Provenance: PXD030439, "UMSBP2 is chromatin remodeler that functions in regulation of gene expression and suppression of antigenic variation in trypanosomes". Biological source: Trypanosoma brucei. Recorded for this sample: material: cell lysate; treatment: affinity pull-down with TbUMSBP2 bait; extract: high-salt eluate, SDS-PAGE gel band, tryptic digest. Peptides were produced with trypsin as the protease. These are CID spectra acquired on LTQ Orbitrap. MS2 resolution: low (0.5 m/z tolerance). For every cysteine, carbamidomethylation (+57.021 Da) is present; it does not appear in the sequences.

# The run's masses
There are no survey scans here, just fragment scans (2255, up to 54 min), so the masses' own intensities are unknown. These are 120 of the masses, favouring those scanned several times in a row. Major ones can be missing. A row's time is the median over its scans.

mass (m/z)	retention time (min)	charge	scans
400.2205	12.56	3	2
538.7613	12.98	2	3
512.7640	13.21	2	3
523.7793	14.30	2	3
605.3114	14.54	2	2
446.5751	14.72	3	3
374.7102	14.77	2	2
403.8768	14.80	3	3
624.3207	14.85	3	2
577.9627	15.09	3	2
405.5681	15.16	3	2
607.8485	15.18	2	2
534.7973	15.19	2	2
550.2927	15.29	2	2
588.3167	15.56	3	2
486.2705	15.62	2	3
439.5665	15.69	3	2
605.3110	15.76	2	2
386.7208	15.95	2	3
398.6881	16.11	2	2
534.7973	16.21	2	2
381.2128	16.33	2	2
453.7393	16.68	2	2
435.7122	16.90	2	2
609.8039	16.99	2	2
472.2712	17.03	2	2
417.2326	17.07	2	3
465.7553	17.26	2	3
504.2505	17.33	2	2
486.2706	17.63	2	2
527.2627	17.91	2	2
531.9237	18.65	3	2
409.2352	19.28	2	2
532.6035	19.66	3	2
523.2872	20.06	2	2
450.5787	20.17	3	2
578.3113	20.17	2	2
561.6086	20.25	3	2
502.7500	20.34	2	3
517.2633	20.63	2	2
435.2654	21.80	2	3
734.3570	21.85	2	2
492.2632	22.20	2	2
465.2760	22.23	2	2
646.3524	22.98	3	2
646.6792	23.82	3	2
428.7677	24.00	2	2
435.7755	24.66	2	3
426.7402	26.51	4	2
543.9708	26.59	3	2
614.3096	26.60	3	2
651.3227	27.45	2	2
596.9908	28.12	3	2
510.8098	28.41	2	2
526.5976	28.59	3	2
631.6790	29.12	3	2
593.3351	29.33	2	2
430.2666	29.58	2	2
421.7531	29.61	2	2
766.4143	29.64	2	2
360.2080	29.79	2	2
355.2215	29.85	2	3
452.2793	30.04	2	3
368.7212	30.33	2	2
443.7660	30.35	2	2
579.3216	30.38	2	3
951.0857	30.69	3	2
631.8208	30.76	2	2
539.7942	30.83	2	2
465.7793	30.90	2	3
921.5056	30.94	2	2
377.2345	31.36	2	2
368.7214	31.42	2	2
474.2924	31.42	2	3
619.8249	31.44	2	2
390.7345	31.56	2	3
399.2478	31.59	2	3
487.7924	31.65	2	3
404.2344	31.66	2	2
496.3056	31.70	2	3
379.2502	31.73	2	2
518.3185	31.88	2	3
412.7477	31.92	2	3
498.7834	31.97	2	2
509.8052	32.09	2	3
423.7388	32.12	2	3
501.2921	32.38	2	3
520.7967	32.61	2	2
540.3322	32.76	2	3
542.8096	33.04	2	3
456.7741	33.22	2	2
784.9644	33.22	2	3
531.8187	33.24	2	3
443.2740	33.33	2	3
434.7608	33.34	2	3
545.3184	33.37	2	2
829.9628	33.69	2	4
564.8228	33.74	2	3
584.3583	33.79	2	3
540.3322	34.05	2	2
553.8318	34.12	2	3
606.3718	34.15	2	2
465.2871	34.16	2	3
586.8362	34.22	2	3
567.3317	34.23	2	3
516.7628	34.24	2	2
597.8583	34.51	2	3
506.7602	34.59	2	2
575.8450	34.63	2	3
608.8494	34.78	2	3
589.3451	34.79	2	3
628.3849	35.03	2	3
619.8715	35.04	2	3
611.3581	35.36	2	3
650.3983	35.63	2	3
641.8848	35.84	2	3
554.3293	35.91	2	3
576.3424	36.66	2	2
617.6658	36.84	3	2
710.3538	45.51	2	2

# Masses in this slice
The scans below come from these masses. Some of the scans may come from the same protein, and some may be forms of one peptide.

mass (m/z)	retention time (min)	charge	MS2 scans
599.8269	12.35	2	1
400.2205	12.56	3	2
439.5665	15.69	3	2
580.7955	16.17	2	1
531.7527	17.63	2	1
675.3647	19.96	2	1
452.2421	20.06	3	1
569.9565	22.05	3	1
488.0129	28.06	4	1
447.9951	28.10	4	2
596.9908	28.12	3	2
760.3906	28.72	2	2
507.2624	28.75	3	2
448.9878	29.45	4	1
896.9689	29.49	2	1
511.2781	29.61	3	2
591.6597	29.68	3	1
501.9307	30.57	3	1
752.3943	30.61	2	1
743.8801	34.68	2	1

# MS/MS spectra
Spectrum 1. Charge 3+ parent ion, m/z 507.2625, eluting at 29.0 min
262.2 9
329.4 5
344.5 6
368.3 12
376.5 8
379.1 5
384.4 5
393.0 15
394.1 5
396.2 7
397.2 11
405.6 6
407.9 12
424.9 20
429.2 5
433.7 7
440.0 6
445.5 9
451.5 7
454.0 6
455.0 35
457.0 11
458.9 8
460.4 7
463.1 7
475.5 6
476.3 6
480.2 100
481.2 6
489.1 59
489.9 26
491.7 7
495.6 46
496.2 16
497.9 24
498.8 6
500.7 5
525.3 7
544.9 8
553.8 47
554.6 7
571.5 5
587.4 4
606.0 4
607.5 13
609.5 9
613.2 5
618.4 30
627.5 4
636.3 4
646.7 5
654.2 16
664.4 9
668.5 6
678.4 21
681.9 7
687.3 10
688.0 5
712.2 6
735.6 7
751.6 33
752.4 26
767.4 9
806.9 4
Putative IDs: {"QGVEEELAM(+15.99)LKEK": "almost certain, 99%"}
From: 73 kDa paraflagellar rod protein (PFRC, Q26789)
Peak labels: 368.3 -> y6++ | 393.0 -> b7++ | 396.2 -> b4-H2O | 397.2 -> b4-NH3 | 424.9 -> y7++ | 489.1 -> y8++ | 544.9 -> y9-H2O++ | 553.8 -> y9++ | 609.5 -> y10-H2O++ | 618.4 -> y10++ | 654.2 -> b6-H2O | 664.4 -> y5 | 678.4 -> b12-H2O++ | 687.3 -> b12++ or y12-H2O++ | 735.6 -> y6

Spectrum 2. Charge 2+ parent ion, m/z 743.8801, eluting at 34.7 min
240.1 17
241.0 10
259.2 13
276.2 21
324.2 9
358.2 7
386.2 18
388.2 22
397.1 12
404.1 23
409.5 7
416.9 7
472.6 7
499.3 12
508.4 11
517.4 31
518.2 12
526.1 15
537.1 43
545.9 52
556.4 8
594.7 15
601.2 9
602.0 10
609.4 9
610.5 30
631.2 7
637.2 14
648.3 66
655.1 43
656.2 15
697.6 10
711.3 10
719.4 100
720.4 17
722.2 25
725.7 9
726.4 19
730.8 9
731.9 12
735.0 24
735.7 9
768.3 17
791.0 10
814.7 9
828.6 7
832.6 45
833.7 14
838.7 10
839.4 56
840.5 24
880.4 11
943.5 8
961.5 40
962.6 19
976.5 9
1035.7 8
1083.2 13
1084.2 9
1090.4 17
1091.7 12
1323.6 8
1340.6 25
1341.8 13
Putative IDs: {"(-17.03)-QGVEEELAMLKEK": "almost certain, 99%"}
From: 73 kDa paraflagellar rod protein (PFRC, Q26789)
Peak labels: 240.1 -> a3 | 276.2 -> y2 | 386.2 -> y3-H2O | 397.1 -> b4 | 404.1 -> y3 | 416.9 -> y7++ | 499.3 -> y4-H2O | 517.4 -> y4 | 526.1 -> b5 | 545.9 -> y9++ | 610.5 -> y10++ | 631.2 -> y5-NH3 | 637.2 -> b6-H2O | 648.3 -> y5 | 655.1 -> b6 | 656.2 -> b6 isotope | 719.4 -> y6 | 720.4 -> y6 isotope | 735.0 -> prec-H2O++ | 768.3 -> b7 | 832.6 -> y7 | 833.7 -> y7 isotope | 839.4 -> b8 | 840.5 -> b8 isotope | 943.5 -> y8-H2O | 961.5 -> y8 | 962.6 -> y8 isotope | 1090.4 -> y9 | 1323.6 -> b12-NH3 | 1340.6 -> b12

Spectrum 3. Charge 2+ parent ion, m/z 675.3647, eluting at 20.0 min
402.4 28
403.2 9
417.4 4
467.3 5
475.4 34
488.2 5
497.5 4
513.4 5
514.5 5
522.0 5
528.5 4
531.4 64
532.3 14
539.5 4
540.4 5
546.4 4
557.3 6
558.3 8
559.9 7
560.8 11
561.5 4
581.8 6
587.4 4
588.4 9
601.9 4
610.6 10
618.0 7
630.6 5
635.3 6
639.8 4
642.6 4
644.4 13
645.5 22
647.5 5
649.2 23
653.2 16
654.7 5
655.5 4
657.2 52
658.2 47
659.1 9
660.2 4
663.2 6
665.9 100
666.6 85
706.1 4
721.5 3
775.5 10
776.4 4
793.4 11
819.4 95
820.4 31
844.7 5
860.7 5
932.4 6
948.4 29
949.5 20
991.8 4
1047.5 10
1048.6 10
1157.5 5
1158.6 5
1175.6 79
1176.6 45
Putative IDs: {"LGTERFDEVKR": "almost certain, 99%"}
From: 73 kDa paraflagellar rod protein (PFRC, Q26789)
Peak labels: 402.4 -> y3 | 475.4 -> y7++ | 531.4 -> y4 | 532.3 -> y4 isotope | 557.3 -> b5 | 588.4 -> b10++ | 665.9 -> prec-H2O++ | 775.5 -> y6-H2O | 793.4 -> y6 | 819.4 -> b7 | 820.4 -> b7 isotope | 932.4 -> y7-NH3 | 948.4 -> b8 | 1047.5 -> b9 | 1175.6 -> b10 | 1176.6 -> b10 isotope

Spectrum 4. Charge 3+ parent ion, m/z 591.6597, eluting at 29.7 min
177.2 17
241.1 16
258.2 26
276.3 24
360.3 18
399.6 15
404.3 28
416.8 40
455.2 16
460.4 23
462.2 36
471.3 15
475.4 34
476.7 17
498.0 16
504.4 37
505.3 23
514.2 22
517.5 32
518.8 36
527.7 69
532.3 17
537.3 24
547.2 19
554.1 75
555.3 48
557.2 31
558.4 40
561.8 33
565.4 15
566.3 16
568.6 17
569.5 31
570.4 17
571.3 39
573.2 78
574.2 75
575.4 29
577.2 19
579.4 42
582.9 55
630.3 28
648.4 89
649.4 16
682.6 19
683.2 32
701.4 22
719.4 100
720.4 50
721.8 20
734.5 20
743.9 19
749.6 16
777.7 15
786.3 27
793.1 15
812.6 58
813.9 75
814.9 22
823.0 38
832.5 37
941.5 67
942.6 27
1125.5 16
Relative to scan 2, the neutral mass is about 286.21 Da heavier. Recurring here: that scan's y2, y3, y4, y5, y6, y7 and y7++. Moved by the same mass: scan 2's b4 to 683.2 (b6 here), b5 to 812.6 (b7 here), b6 to 941.5 (b8 here), b8 to 1125.5 (b10 here).
Putative IDs: {"LRQGVEEELAMLKEK": "almost certain, 99%"}
From: 73 kDa paraflagellar rod protein (PFRC, Q26789)
Peak labels: 258.2 -> y2-H2O | 276.3 -> y2 | 360.3 -> y6++ | 404.3 -> y3 | 416.8 -> y7++ | 455.2 -> b4 | 471.3 -> b8++ | 517.5 -> y4 | 527.7 -> b9++ | 630.3 -> y5-H2O | 648.4 -> y5 | 649.4 -> y5 isotope | 683.2 -> b6 | 701.4 -> y6-H2O | 719.4 -> y6 | 720.4 -> y6 isotope | 749.6 -> b13++ | 812.6 -> b7 | 813.9 -> b14++ | 832.5 -> y7 | 941.5 -> b8 | 942.6 -> b8 isotope | 1125.5 -> b10

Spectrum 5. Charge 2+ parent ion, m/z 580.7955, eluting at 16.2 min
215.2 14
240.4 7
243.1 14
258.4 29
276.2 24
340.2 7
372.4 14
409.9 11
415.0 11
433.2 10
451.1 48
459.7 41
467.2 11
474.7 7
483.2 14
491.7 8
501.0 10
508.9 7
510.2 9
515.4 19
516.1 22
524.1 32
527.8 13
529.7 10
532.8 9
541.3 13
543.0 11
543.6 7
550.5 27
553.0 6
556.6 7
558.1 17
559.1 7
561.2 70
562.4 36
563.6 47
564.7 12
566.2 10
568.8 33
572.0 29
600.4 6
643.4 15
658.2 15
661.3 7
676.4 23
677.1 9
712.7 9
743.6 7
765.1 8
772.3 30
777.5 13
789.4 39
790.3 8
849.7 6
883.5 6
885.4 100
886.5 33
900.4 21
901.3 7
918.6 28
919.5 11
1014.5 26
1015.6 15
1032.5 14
Putative IDs: {"IEEIDREEK": "almost certain, 99%"}
From: 73 kDa paraflagellar rod protein (PFRC, Q26789)
Peak labels: 215.2 -> a2 | 243.1 -> b2 | 276.2 -> y2 | 459.7 -> y7++ | 467.2 -> b4-H2O | 524.1 -> y8++ | 561.2 -> y4 | 572.0 -> prec-H2O++ | 600.4 -> b5 | 676.4 -> y5 | 789.4 -> y6 | 790.3 -> y6 isotope | 885.4 -> b7 | 886.5 -> b7 isotope | 1014.5 -> b8 | 1015.6 -> b8 isotope

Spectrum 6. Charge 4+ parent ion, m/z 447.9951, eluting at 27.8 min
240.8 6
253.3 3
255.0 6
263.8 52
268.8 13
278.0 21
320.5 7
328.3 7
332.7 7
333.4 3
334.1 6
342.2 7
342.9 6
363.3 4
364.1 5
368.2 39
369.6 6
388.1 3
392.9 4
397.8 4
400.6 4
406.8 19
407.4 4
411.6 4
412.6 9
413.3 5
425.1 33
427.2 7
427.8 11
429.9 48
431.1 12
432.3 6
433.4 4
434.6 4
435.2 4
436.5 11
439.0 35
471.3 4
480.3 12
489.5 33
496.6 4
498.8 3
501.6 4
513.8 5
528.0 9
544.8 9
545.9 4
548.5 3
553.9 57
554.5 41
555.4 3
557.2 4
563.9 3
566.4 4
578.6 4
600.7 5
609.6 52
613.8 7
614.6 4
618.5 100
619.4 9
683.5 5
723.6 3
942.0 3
Relative to scan 4, this peptide measures about 15.99 Da heavier. The peaks in common include scan 4's b6, b8++ and b9++. Moved by the same mass, divided by the ion's charge: scan 4's y6++ to 368.2, y7++ to 425.1.
Putative IDs: {"LRQGVEEELAM(+15.99)LKEK": "almost certain, 99%"}
From: 73 kDa paraflagellar rod protein (PFRC, Q26789)
Peak labels: 268.8 -> b5-H2O++ | 278.0 -> b5++ | 368.2 -> y6++ | 406.8 -> b7++ | 412.6 -> y10+++ | 425.1 -> y7++ | 471.3 -> b8++ | 480.3 -> y8-H2O++ | 489.5 -> y8++ | 528.0 -> b9++ | 544.8 -> y9-H2O++ | 553.9 -> y9++ | 618.5 -> y10++ | 683.5 -> b6

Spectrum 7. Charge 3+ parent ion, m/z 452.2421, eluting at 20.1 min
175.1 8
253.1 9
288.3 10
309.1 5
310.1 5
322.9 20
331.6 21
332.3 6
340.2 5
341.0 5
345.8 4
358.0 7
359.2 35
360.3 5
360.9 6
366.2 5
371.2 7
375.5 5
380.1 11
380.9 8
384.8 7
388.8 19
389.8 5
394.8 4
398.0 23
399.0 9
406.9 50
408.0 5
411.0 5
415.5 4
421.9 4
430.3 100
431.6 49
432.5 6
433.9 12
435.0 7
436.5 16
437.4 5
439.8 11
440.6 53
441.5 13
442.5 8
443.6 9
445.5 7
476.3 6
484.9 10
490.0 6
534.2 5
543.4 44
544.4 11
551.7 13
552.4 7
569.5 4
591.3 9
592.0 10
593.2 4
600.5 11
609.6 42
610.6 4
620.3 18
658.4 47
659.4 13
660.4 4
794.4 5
Putative IDs: {"HDKTSQDLAALR": "almost certain, 99%"}
From: 73 kDa paraflagellar rod protein (PFRC, Q26789)
Peak labels: 175.1 -> y1 | 253.1 -> b2 | 288.3 -> y2 | 359.2 -> y3 | 360.3 -> y3 isotope | 406.9 -> b7++ | 430.3 -> y4 | 534.2 -> b10++ | 543.4 -> y5 | 544.4 -> y5 isotope | 551.7 -> y10++ | 591.3 -> b11++ | 600.5 -> y11-H2O++ | 609.6 -> y11++ | 658.4 -> y6 | 659.4 -> y6 isotope

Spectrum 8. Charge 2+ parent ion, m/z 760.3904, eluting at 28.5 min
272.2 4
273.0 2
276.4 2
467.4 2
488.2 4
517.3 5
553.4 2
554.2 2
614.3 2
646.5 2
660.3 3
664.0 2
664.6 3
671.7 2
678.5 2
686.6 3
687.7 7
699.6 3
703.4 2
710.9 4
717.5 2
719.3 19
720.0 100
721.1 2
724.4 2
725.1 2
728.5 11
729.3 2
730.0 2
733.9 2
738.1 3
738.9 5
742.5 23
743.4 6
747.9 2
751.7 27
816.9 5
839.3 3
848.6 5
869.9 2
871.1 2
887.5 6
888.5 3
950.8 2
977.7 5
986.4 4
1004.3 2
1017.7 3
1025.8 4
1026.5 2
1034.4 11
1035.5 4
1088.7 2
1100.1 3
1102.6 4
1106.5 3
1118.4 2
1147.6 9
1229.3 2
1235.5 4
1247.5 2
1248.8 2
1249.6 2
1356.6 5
Putative IDs: {"QGVEEELAM(+15.99)LKEK": "almost certain, 99%"}
From: 73 kDa paraflagellar rod protein (PFRC, Q26789)
Peak labels: 276.4 -> y2 | 517.3 -> y4 | 646.5 -> y5-H2O | 717.5 -> y6-H2O | 751.7 -> prec-H2O++ | 839.3 -> b8-NH3 | 848.6 -> y7 | 977.7 -> y8 | 986.4 -> b9-NH3 | 1106.5 -> y9 | 1356.6 -> b12-NH3

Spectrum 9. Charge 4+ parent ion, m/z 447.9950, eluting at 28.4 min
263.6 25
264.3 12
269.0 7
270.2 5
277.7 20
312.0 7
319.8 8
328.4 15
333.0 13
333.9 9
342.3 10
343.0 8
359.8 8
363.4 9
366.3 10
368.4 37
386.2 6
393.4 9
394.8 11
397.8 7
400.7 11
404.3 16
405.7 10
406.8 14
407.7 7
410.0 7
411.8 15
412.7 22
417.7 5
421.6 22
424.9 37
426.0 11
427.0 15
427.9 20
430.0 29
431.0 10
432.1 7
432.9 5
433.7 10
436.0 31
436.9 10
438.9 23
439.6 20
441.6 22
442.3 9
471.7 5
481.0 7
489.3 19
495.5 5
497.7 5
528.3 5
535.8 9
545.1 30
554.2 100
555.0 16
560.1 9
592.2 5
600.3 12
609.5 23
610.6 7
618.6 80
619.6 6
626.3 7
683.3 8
The same precursor as scan 6. Shared peaks include that scan's b6, y6++, y7++, y8++ and y10++.
Putative IDs: {"LRQGVEEELAM(+15.99)LKEK": "almost certain, 99%"}
From: 73 kDa paraflagellar rod protein (PFRC, Q26789)
Peak labels: 342.3 -> b6++ | 368.4 -> y6++ | 404.3 -> y3 | 424.9 -> y7++ | 489.3 -> y8++ | 554.2 -> y9++ or b5 | 618.6 -> y10++ | 683.3 -> b6

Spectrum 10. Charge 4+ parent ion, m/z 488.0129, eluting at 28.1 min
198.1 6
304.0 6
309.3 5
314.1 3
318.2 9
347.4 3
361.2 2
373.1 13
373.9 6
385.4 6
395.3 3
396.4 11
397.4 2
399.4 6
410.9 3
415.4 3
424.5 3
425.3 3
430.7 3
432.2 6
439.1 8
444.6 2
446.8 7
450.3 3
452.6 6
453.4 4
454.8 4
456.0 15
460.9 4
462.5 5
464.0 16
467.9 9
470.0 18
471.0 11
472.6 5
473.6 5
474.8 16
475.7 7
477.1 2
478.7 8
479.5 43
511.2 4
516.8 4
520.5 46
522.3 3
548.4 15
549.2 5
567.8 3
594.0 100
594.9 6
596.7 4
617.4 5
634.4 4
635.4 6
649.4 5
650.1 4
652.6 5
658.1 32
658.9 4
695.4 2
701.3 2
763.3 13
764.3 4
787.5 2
Putative IDs: {"RVEYSQFLEVASQHKK": "almost certain, 99%"}
From: 73 kDa paraflagellar rod protein (PFRC, Q26789)
Peak labels: 318.2 -> b5++ | 385.4 -> b3 | 396.4 -> y10+++ | 456.0 -> b7++ | 464.0 -> y8++ | 467.9 -> y12+++ | 520.5 -> y9++ | 548.4 -> b4 | 549.2 -> b4 isotope | 594.0 -> y10++ | 635.4 -> b5 | 658.1 -> y11++ | 763.3 -> b6 | 764.3 -> b6 isotope

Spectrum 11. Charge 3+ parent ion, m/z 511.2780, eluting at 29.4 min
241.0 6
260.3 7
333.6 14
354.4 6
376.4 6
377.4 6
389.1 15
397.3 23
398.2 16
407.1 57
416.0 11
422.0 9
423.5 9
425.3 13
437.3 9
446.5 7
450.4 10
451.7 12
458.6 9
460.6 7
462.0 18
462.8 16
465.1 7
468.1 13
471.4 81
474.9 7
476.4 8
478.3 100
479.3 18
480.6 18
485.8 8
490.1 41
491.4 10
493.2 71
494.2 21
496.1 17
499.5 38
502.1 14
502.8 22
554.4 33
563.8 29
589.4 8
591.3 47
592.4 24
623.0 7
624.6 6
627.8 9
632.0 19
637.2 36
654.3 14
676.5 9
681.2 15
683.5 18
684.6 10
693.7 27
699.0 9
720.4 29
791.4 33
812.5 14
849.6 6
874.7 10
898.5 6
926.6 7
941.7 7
Against scan 6, the neutral mass is about 257.14 Da lighter. The peaks in common include scan 6's b6 and b8++. Shifted by that mass, divided by the ion's charge: scan 6's y9++ to 425.3 (y7++ here), y10++ to 490.1 (y8++ here).
Putative IDs: {"LRQGVEEELAM(+15.99)LK": "almost certain, 99%"}
From: 73 kDa paraflagellar rod protein (PFRC, Q26789)
Peak labels: 260.3 -> y2 | 407.1 -> y3 or b7++ | 425.3 -> y7++ | 437.3 -> b4-H2O | 471.4 -> b8++ | 478.3 -> y4 | 479.3 -> y4 isotope | 490.1 -> y8++ | 554.4 -> b5 | 563.8 -> b10++ | 591.3 -> y5 | 592.4 -> y5 isotope | 623.0 -> y11-H2O++ | 632.0 -> y11++ | 637.2 -> b11++ | 683.5 -> b6 | 684.6 -> b6 isotope | 693.7 -> b12++ | 720.4 -> y6 | 812.5 -> b7 | 849.6 -> y7 | 941.7 -> b8

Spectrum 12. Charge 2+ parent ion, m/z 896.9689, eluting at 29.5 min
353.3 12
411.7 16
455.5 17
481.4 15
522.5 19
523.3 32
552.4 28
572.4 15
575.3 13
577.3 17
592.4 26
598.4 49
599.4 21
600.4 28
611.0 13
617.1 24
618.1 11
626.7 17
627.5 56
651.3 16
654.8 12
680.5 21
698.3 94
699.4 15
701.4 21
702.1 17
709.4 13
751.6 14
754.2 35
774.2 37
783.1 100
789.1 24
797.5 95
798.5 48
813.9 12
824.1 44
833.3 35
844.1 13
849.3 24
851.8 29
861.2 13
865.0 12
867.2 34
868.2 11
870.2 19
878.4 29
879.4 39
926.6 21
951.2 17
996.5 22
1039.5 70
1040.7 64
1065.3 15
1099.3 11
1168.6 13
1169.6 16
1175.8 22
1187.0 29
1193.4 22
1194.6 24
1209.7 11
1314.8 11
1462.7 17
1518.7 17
Putative IDs: {"VEYSQFLEVASQHKK": "almost certain, 99%"}
From: 73 kDa paraflagellar rod protein (PFRC, Q26789)
Peak labels: 627.5 -> y5 | 698.3 -> y6 | 699.4 -> y6 isotope | 701.4 -> y12++ | 754.2 -> b6 | 783.1 -> y13++ | 797.5 -> y7 | 798.5 -> y7 isotope | 824.1 -> b14++ | 849.3 -> b7-H2O | 867.2 -> b7 | 868.2 -> b7 isotope | 926.6 -> y8 | 996.5 -> b8 | 1039.5 -> y9 | 1168.6 -> y10-H2O | 1169.6 -> y10-NH3 | 1314.8 -> y11 | 1518.7 -> b13

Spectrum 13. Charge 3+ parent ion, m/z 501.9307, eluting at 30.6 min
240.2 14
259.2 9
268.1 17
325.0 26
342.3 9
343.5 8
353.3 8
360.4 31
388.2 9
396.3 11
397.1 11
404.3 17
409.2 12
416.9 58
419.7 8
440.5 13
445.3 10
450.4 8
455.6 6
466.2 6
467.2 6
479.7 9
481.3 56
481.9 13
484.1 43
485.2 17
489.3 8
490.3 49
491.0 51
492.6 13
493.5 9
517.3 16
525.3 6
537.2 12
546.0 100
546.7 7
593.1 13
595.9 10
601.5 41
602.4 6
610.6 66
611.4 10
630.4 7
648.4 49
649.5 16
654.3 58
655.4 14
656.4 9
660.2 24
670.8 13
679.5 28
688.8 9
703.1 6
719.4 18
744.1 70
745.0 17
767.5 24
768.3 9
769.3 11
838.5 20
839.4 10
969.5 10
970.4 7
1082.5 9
Compared with scan 1, the neutral mass is about 16.00 Da lighter. Shifted by that mass, divided by the ion's charge: that scan's y5 to 648.4, y6 to 719.4, y6++ to 360.4, y7++ to 416.9, y8++ to 481.3.
Putative IDs: {"QGVEEELAMLKEK": "almost certain, 99%"}
From: 73 kDa paraflagellar rod protein (PFRC, Q26789)
Peak labels: 259.2 -> y4++ or y2-NH3 | 268.1 -> b3-NH3 | 325.0 -> y5++ | 360.4 -> y6++ | 397.1 -> b4-NH3 | 404.3 -> y3 | 416.9 -> y7++ | 419.7 -> b8-H2O++ | 440.5 -> y11+++ | 481.3 -> y8++ | 517.3 -> y4 | 525.3 -> b5-H2O | 546.0 -> y9++ | 610.6 -> y10++ | 630.4 -> y5-H2O | 648.4 -> y5 | 649.5 -> y5 isotope | 660.2 -> y11++ | 679.5 -> b12++ or y12-H2O++ | 688.8 -> y12++ | 719.4 -> y6 | 969.5 -> b9-H2O | 1082.5 -> b10-H2O

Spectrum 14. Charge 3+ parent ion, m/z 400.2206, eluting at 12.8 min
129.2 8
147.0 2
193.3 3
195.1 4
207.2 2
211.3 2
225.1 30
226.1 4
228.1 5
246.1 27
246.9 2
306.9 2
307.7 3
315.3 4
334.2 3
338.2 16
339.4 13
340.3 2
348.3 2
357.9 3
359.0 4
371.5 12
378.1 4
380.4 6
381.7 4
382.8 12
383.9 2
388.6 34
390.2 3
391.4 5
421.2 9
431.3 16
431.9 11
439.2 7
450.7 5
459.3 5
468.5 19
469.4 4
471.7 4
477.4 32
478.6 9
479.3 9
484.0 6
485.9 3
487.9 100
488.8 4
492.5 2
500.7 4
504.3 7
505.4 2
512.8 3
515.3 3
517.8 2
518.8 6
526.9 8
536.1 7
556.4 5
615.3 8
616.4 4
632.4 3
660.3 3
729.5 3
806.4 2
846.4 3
Putative IDs: {"SHLTKQEEVK": "almost certain, 99%"}
From: 73 kDa paraflagellar rod protein (PFRC, Q26789)
Peak labels: 147.0 -> y1 | 225.1 -> b2 | 228.1 -> y2-H2O | 246.1 -> y2 | 338.2 -> b3 | 348.3 -> b6++ | 371.5 -> y9+++ | 421.2 -> b4-H2O | 431.3 -> y7++ | 439.2 -> b4 | 468.5 -> b8-H2O++ | 477.4 -> b8++ | 487.9 -> y8++ | 504.3 -> y4 | 505.4 -> y4 isotope | 526.9 -> b9++ | 556.4 -> y9++ | 632.4 -> y5

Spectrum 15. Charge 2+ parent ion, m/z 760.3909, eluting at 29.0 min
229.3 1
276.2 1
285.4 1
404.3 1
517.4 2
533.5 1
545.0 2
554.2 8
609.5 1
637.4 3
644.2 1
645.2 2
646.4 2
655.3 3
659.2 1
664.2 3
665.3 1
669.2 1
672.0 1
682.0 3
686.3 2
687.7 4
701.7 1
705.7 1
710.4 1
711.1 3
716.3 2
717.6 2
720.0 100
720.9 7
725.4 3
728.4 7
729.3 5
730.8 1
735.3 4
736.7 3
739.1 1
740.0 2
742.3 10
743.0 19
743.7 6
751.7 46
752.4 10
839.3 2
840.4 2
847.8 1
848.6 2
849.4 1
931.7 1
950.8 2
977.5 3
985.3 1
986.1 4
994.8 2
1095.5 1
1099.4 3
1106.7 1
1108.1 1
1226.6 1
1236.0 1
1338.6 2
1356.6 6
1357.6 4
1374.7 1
Same neutral mass as scan 1, at another charge and at about the same time. Shared peaks include that scan's y5, y6 and y9++.
Putative IDs: {"QGVEEELAM(+15.99)LKEK": "almost certain, 99%"}
From: 73 kDa paraflagellar rod protein (PFRC, Q26789)
Peak labels: 554.2 -> y9++ | 655.3 -> b6-NH3 | 664.2 -> y5 | 665.3 -> y5 isotope | 735.3 -> y6 | 751.7 -> prec-H2O++ | 977.5 -> y8 | 1099.4 -> b10-NH3 | 1356.6 -> b12-NH3 | 1357.6 -> b12-NH3 isotope

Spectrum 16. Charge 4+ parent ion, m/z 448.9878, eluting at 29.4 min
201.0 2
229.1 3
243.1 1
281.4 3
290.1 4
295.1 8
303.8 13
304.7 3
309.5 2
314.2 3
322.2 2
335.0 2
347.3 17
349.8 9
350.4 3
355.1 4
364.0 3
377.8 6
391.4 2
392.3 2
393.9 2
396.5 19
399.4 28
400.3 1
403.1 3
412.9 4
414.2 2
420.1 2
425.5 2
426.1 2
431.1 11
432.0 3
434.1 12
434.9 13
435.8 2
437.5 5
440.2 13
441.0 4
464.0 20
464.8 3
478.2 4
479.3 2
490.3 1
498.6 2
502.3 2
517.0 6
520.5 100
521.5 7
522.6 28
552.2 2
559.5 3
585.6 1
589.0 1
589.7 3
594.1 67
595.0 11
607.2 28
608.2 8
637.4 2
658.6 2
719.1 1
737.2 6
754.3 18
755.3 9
Relative to scan 10, this peptide measures about 156.10 Da lighter. Shared peaks include that scan's y8++, y9++, y10++ and y10+++. Shifted by that mass: scan 10's b3 to 229.1 (b2 here), b6 to 607.2 (b5 here).
Putative IDs: {"VEYSQFLEVASQHKK": "almost certain, 99%"}
From: 73 kDa paraflagellar rod protein (PFRC, Q26789)
Peak labels: 229.1 -> b2 | 347.3 -> y9+++ | 349.8 -> y6++ | 396.5 -> y10+++ | 399.4 -> y7++ | 434.1 -> b7++ | 464.0 -> y8++ | 520.5 -> y9++ | 522.6 -> y13+++ | 594.1 -> y10++ | 607.2 -> b5 | 608.2 -> b5 isotope | 754.3 -> b6 | 755.3 -> b6 isotope

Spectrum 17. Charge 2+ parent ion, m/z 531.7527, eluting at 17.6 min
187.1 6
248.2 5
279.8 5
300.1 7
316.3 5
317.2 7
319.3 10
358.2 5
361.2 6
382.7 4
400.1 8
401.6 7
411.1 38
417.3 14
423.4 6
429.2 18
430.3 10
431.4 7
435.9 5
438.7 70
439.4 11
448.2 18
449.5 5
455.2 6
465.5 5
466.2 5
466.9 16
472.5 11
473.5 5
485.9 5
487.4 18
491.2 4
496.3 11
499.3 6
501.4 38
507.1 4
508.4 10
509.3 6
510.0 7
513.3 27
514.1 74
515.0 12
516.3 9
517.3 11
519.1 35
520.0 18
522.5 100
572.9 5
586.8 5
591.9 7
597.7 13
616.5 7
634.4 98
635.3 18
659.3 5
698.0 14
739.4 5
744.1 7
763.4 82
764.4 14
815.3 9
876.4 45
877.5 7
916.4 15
Putative IDs: {"ADLEDAEATK": "almost certain, 99%"}
From: 73 kDa paraflagellar rod protein (PFRC, Q26789)
Peak labels: 187.1 -> b2 | 248.2 -> y2 | 300.1 -> b3 | 319.3 -> y3 | 429.2 -> b4 | 438.7 -> y8++ | 448.2 -> y4 | 487.4 -> y9-H2O++ | 496.3 -> y9++ | 519.1 -> y5 | 522.5 -> prec-H2O++ | 634.4 -> y6 | 635.3 -> y6 isotope | 763.4 -> y7 | 764.4 -> y7 isotope | 815.3 -> b8 | 876.4 -> y8 | 877.5 -> y8 isotope | 916.4 -> b9

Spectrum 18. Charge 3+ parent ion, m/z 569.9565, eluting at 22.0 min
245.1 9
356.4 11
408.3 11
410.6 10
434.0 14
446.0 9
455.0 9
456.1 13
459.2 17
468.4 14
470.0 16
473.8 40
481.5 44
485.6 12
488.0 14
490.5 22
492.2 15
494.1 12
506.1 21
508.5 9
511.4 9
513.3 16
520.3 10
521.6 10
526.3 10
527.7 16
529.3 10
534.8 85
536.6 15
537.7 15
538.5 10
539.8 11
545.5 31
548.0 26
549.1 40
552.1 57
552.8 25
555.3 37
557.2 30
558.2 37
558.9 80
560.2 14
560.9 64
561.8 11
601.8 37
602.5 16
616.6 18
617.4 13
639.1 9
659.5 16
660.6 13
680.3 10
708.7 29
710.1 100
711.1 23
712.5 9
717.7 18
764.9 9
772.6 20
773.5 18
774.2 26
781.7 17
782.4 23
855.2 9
Putative IDs: {"CETDLKHIHDAIQK": "almost certain, 99%"}
From: 73 kDa paraflagellar rod protein (PFRC, Q26789)
Peak labels: 459.2 -> y4 | 473.8 -> y12+++ | 481.5 -> y8++ | 506.1 -> b4 | 545.5 -> y9++ | 558.9 -> b9-H2O++ | 601.8 -> y10++ | 659.5 -> y11++ | 710.1 -> y12++ | 717.7 -> b12++ | 781.7 -> b13++

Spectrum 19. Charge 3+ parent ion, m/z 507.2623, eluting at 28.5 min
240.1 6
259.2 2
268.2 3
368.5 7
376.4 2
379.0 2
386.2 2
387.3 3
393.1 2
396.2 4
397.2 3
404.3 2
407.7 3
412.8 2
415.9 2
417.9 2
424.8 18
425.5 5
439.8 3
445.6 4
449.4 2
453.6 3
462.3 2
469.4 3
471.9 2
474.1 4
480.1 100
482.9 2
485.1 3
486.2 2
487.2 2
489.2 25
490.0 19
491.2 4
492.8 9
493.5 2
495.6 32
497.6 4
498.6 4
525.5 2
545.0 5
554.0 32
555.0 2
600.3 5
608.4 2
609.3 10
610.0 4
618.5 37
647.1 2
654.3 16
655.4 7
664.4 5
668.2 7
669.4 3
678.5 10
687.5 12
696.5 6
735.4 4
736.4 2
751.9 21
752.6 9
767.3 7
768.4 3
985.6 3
The same precursor as scan 1. Shared peaks include scan 1's y5, y6, y7++, y8++, y9++ and y10++.
Putative IDs: {"QGVEEELAM(+15.99)LKEK": "almost certain, 99%"}
From: 73 kDa paraflagellar rod protein (PFRC, Q26789)
Peak labels: 268.2 -> b3-NH3 | 396.2 -> b4-H2O | 404.3 -> y3 | 424.8 -> y7++ | 489.2 -> y8++ | 554.0 -> y9++ | 609.3 -> y10-H2O++ | 618.5 -> y10++ | 654.3 -> b6-H2O | 655.4 -> b6-H2O isotope | 664.4 -> y5 | 678.5 -> b12-H2O++ | 687.5 -> b12++ or y12-H2O++ | 696.5 -> y12++ | 735.4 -> y6 | 736.4 -> y6 isotope

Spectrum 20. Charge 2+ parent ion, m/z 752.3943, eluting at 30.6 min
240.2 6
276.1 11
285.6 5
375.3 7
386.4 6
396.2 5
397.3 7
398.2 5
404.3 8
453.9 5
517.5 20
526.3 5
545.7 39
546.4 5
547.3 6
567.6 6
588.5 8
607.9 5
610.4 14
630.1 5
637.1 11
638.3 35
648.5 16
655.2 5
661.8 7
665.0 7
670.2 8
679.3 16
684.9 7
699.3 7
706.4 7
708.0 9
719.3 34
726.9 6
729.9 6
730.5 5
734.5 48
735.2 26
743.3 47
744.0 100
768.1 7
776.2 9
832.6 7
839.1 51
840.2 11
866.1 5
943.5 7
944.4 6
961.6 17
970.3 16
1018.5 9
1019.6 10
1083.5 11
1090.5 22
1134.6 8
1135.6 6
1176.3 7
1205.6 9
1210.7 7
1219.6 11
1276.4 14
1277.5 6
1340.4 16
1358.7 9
Same neutral mass as scan 13, in a different charge state and at about the same time. Shared peaks include that scan's y3, y4, y5, y6, y9++ and y10++.
Putative IDs: {"QGVEEELAMLKEK": "almost certain, 99%"}
From: 73 kDa paraflagellar rod protein (PFRC, Q26789)
Peak labels: 276.1 -> y2 | 396.2 -> b4-H2O | 397.3 -> b4-NH3 | 404.3 -> y3 | 517.5 -> y4 | 526.3 -> b5-NH3 | 545.7 -> y9++ | 610.4 -> y10++ | 648.5 -> y5 | 655.2 -> b6-NH3 | 679.3 -> b12++ or y12-H2O++ | 719.3 -> y6 | 743.3 -> prec-H2O++ | 832.6 -> y7 | 943.5 -> y8-H2O | 961.6 -> y8 | 970.3 -> b9-NH3 | 1083.5 -> b10-NH3 | 1090.5 -> y9 | 1210.7 -> b11-H2O | 1219.6 -> y10 | 1358.7 -> y12-NH3

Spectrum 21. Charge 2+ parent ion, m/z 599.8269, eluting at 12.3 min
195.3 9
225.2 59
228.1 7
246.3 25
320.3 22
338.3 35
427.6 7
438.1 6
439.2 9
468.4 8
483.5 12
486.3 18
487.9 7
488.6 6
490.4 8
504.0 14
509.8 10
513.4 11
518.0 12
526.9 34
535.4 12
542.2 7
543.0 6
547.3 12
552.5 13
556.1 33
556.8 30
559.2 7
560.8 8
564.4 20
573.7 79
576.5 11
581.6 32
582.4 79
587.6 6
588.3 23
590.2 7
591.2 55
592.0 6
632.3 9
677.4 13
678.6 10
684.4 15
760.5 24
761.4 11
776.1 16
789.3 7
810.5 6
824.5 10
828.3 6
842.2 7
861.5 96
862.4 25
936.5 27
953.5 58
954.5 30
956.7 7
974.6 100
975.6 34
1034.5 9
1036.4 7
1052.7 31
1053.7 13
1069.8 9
Same neutral mass as scan 14, at another charge and at about the same time. The peaks in common include scan 14's b2, b3, b4, b9++, y2, y5, y8++ and y9++.
Putative IDs: {"SHLTKQEEVK": "almost certain, 99%"}
From: 73 kDa paraflagellar rod protein (PFRC, Q26789)
Peak labels: 225.2 -> b2 | 228.1 -> y2-H2O | 246.3 -> y2 | 320.3 -> b3-H2O | 338.3 -> b3 | 439.2 -> b4 | 486.3 -> y4-H2O | 487.9 -> y8++ | 526.9 -> b9++ | 556.8 -> y9++ | 591.2 -> prec-H2O++ | 632.3 -> y5 | 677.4 -> b6-H2O | 760.5 -> y6 | 761.4 -> y6 isotope | 824.5 -> b7 | 861.5 -> y7 | 862.4 -> y7 isotope | 936.5 -> b8-NH3 | 953.5 -> b8 | 954.5 -> b8 isotope | 956.7 -> y8-H2O | 974.6 -> y8 | 975.6 -> y8 isotope | 1034.5 -> b9-H2O | 1052.7 -> b9 | 1053.7 -> b9 isotope

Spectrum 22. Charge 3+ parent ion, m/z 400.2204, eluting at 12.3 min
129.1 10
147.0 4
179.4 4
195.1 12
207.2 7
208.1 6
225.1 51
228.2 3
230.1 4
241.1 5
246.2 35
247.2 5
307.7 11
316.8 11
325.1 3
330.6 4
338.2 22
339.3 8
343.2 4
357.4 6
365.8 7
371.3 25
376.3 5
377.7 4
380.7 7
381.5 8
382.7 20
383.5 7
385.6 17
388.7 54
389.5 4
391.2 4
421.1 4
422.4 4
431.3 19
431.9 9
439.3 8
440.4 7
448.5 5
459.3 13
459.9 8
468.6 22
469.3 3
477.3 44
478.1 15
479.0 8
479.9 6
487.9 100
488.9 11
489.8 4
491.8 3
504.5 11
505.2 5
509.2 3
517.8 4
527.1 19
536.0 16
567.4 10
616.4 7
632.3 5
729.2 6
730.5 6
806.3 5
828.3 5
The same neutral mass as scan 21, in a different charge state and at about the same time. Recurring here: that scan's b2, b3, b4, b9++, y2, y5 and y8++.
Putative IDs: {"SHLTKQEEVK": "almost certain, 99%"}
From: 73 kDa paraflagellar rod protein (PFRC, Q26789)
Peak labels: 129.1 -> y1-H2O | 147.0 -> y1 | 225.1 -> b2 | 228.2 -> y2-H2O | 246.2 -> y2 | 307.7 -> y5-H2O++ | 316.8 -> y5++ | 338.2 -> b3 | 371.3 -> y9+++ | 431.3 -> y7++ | 439.3 -> b4 | 468.6 -> b8-H2O++ | 477.3 -> b8++ | 487.9 -> y8++ | 504.5 -> y4 | 527.1 -> b9++ | 567.4 -> b5 | 632.3 -> y5

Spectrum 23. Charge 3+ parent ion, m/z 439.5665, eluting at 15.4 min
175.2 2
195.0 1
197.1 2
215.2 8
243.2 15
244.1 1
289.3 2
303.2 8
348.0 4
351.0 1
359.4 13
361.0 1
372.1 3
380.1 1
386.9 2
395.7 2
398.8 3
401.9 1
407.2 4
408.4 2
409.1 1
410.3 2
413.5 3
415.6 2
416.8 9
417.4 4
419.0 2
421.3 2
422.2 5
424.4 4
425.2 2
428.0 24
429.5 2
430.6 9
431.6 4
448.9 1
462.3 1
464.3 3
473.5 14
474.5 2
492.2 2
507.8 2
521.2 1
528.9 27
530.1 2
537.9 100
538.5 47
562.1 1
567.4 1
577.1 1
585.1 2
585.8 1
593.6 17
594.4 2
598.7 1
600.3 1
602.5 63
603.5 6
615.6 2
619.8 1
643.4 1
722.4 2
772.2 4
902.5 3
Compared with scan 5, this peptide measures about 156.10 Da heavier. Shared peaks include that scan's b2. Shifted by that mass, divided by the ion's charge: that scan's y7++ to 537.9 (y8++ here), y8++ to 602.5 (y9++ here).
Putative IDs: {"IEEIDREEKR": "almost certain, 99%"}
From: 73 kDa paraflagellar rod protein (PFRC, Q26789)
Peak labels: 175.2 -> y1 | 215.2 -> a2 | 243.2 -> b2 | 303.2 -> y2 | 359.4 -> y5++ | 372.1 -> b3 | 416.8 -> y6++ | 464.3 -> y7-H2O++ | 473.5 -> y7++ | 528.9 -> y8-H2O++ | 537.9 -> y8++ | 593.6 -> y9-H2O++ or y9-NH3++ | 602.5 -> y9++

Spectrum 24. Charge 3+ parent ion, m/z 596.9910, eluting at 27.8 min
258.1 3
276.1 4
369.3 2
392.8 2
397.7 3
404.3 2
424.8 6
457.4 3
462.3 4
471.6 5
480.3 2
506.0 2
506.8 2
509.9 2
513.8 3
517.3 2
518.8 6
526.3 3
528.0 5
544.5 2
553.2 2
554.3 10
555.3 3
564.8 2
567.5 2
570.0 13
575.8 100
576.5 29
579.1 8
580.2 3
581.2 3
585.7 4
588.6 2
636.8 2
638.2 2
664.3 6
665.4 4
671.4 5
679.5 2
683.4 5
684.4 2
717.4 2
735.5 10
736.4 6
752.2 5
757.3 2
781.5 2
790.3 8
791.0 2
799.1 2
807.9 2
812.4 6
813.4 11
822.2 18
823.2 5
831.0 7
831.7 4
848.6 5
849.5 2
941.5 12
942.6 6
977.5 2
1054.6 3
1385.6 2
Same neutral mass as scan 6, at another charge and at about the same time. Shared peaks include scan 6's b6, b9++ and y7++.
Putative IDs: {"LRQGVEEELAM(+15.99)LKEK": "almost certain, 99%"}
From: 73 kDa paraflagellar rod protein (PFRC, Q26789)
Peak labels: 258.1 -> y2-H2O | 276.1 -> y2 | 397.7 -> b7-H2O++ | 424.8 -> y7++ | 480.3 -> y8-H2O++ | 517.3 -> y4 | 518.8 -> b9-H2O++ | 526.3 -> a5 | 528.0 -> b9++ | 664.3 -> y5 | 683.4 -> b6 | 684.4 -> b6 isotope | 717.4 -> y6-H2O | 735.5 -> y6 | 812.4 -> b7 | 822.2 -> b14++ | 848.6 -> y7 | 849.5 -> y7 isotope | 941.5 -> b8 | 942.6 -> b8 isotope | 977.5 -> y8 | 1054.6 -> b9 | 1385.6 -> b12

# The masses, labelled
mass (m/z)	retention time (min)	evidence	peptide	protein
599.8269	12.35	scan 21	SHLTKQEEVK	PFRC
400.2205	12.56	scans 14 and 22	SHLTKQEEVK	PFRC
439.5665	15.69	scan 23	IEEIDREEKR	PFRC
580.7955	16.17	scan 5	IEEIDREEK	PFRC
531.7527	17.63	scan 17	ADLEDAEATK	PFRC
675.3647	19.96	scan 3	LGTERFDEVKR	PFRC
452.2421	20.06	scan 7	HDKTSQDLAALR	PFRC
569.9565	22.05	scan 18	CETDLKHIHDAIQK	PFRC
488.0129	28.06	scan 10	RVEYSQFLEVASQHKK	PFRC
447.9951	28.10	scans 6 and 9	LRQGVEEELAM(+15.99)LKEK	PFRC
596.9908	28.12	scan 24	LRQGVEEELAM(+15.99)LKEK	PFRC
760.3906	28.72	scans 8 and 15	QGVEEELAM(+15.99)LKEK	PFRC
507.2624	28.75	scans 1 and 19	QGVEEELAM(+15.99)LKEK	PFRC
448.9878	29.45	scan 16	VEYSQFLEVASQHKK	PFRC
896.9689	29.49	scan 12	VEYSQFLEVASQHKK	PFRC
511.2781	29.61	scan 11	LRQGVEEELAM(+15.99)LK	PFRC
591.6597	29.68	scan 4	LRQGVEEELAMLKEK	PFRC
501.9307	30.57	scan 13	QGVEEELAMLKEK	PFRC
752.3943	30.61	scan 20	QGVEEELAMLKEK	PFRC
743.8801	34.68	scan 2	(-17.03)-QGVEEELAMLKEK	PFRC

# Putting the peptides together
- Scans 1, 2, 3, 4, 5, 6, 7, 8, 9, 10, 11, 12, 13, 14, 15, 16, 17, 18, 19, 20, 21, 22, 23 and 24: 12 peptides of 73 kDa paraflagellar rod protein (PFRC, Q26789). These scans cover residues 276-299, 336-346, 348-373, 407-418, 485-499 and 544-553 of its 595 residues.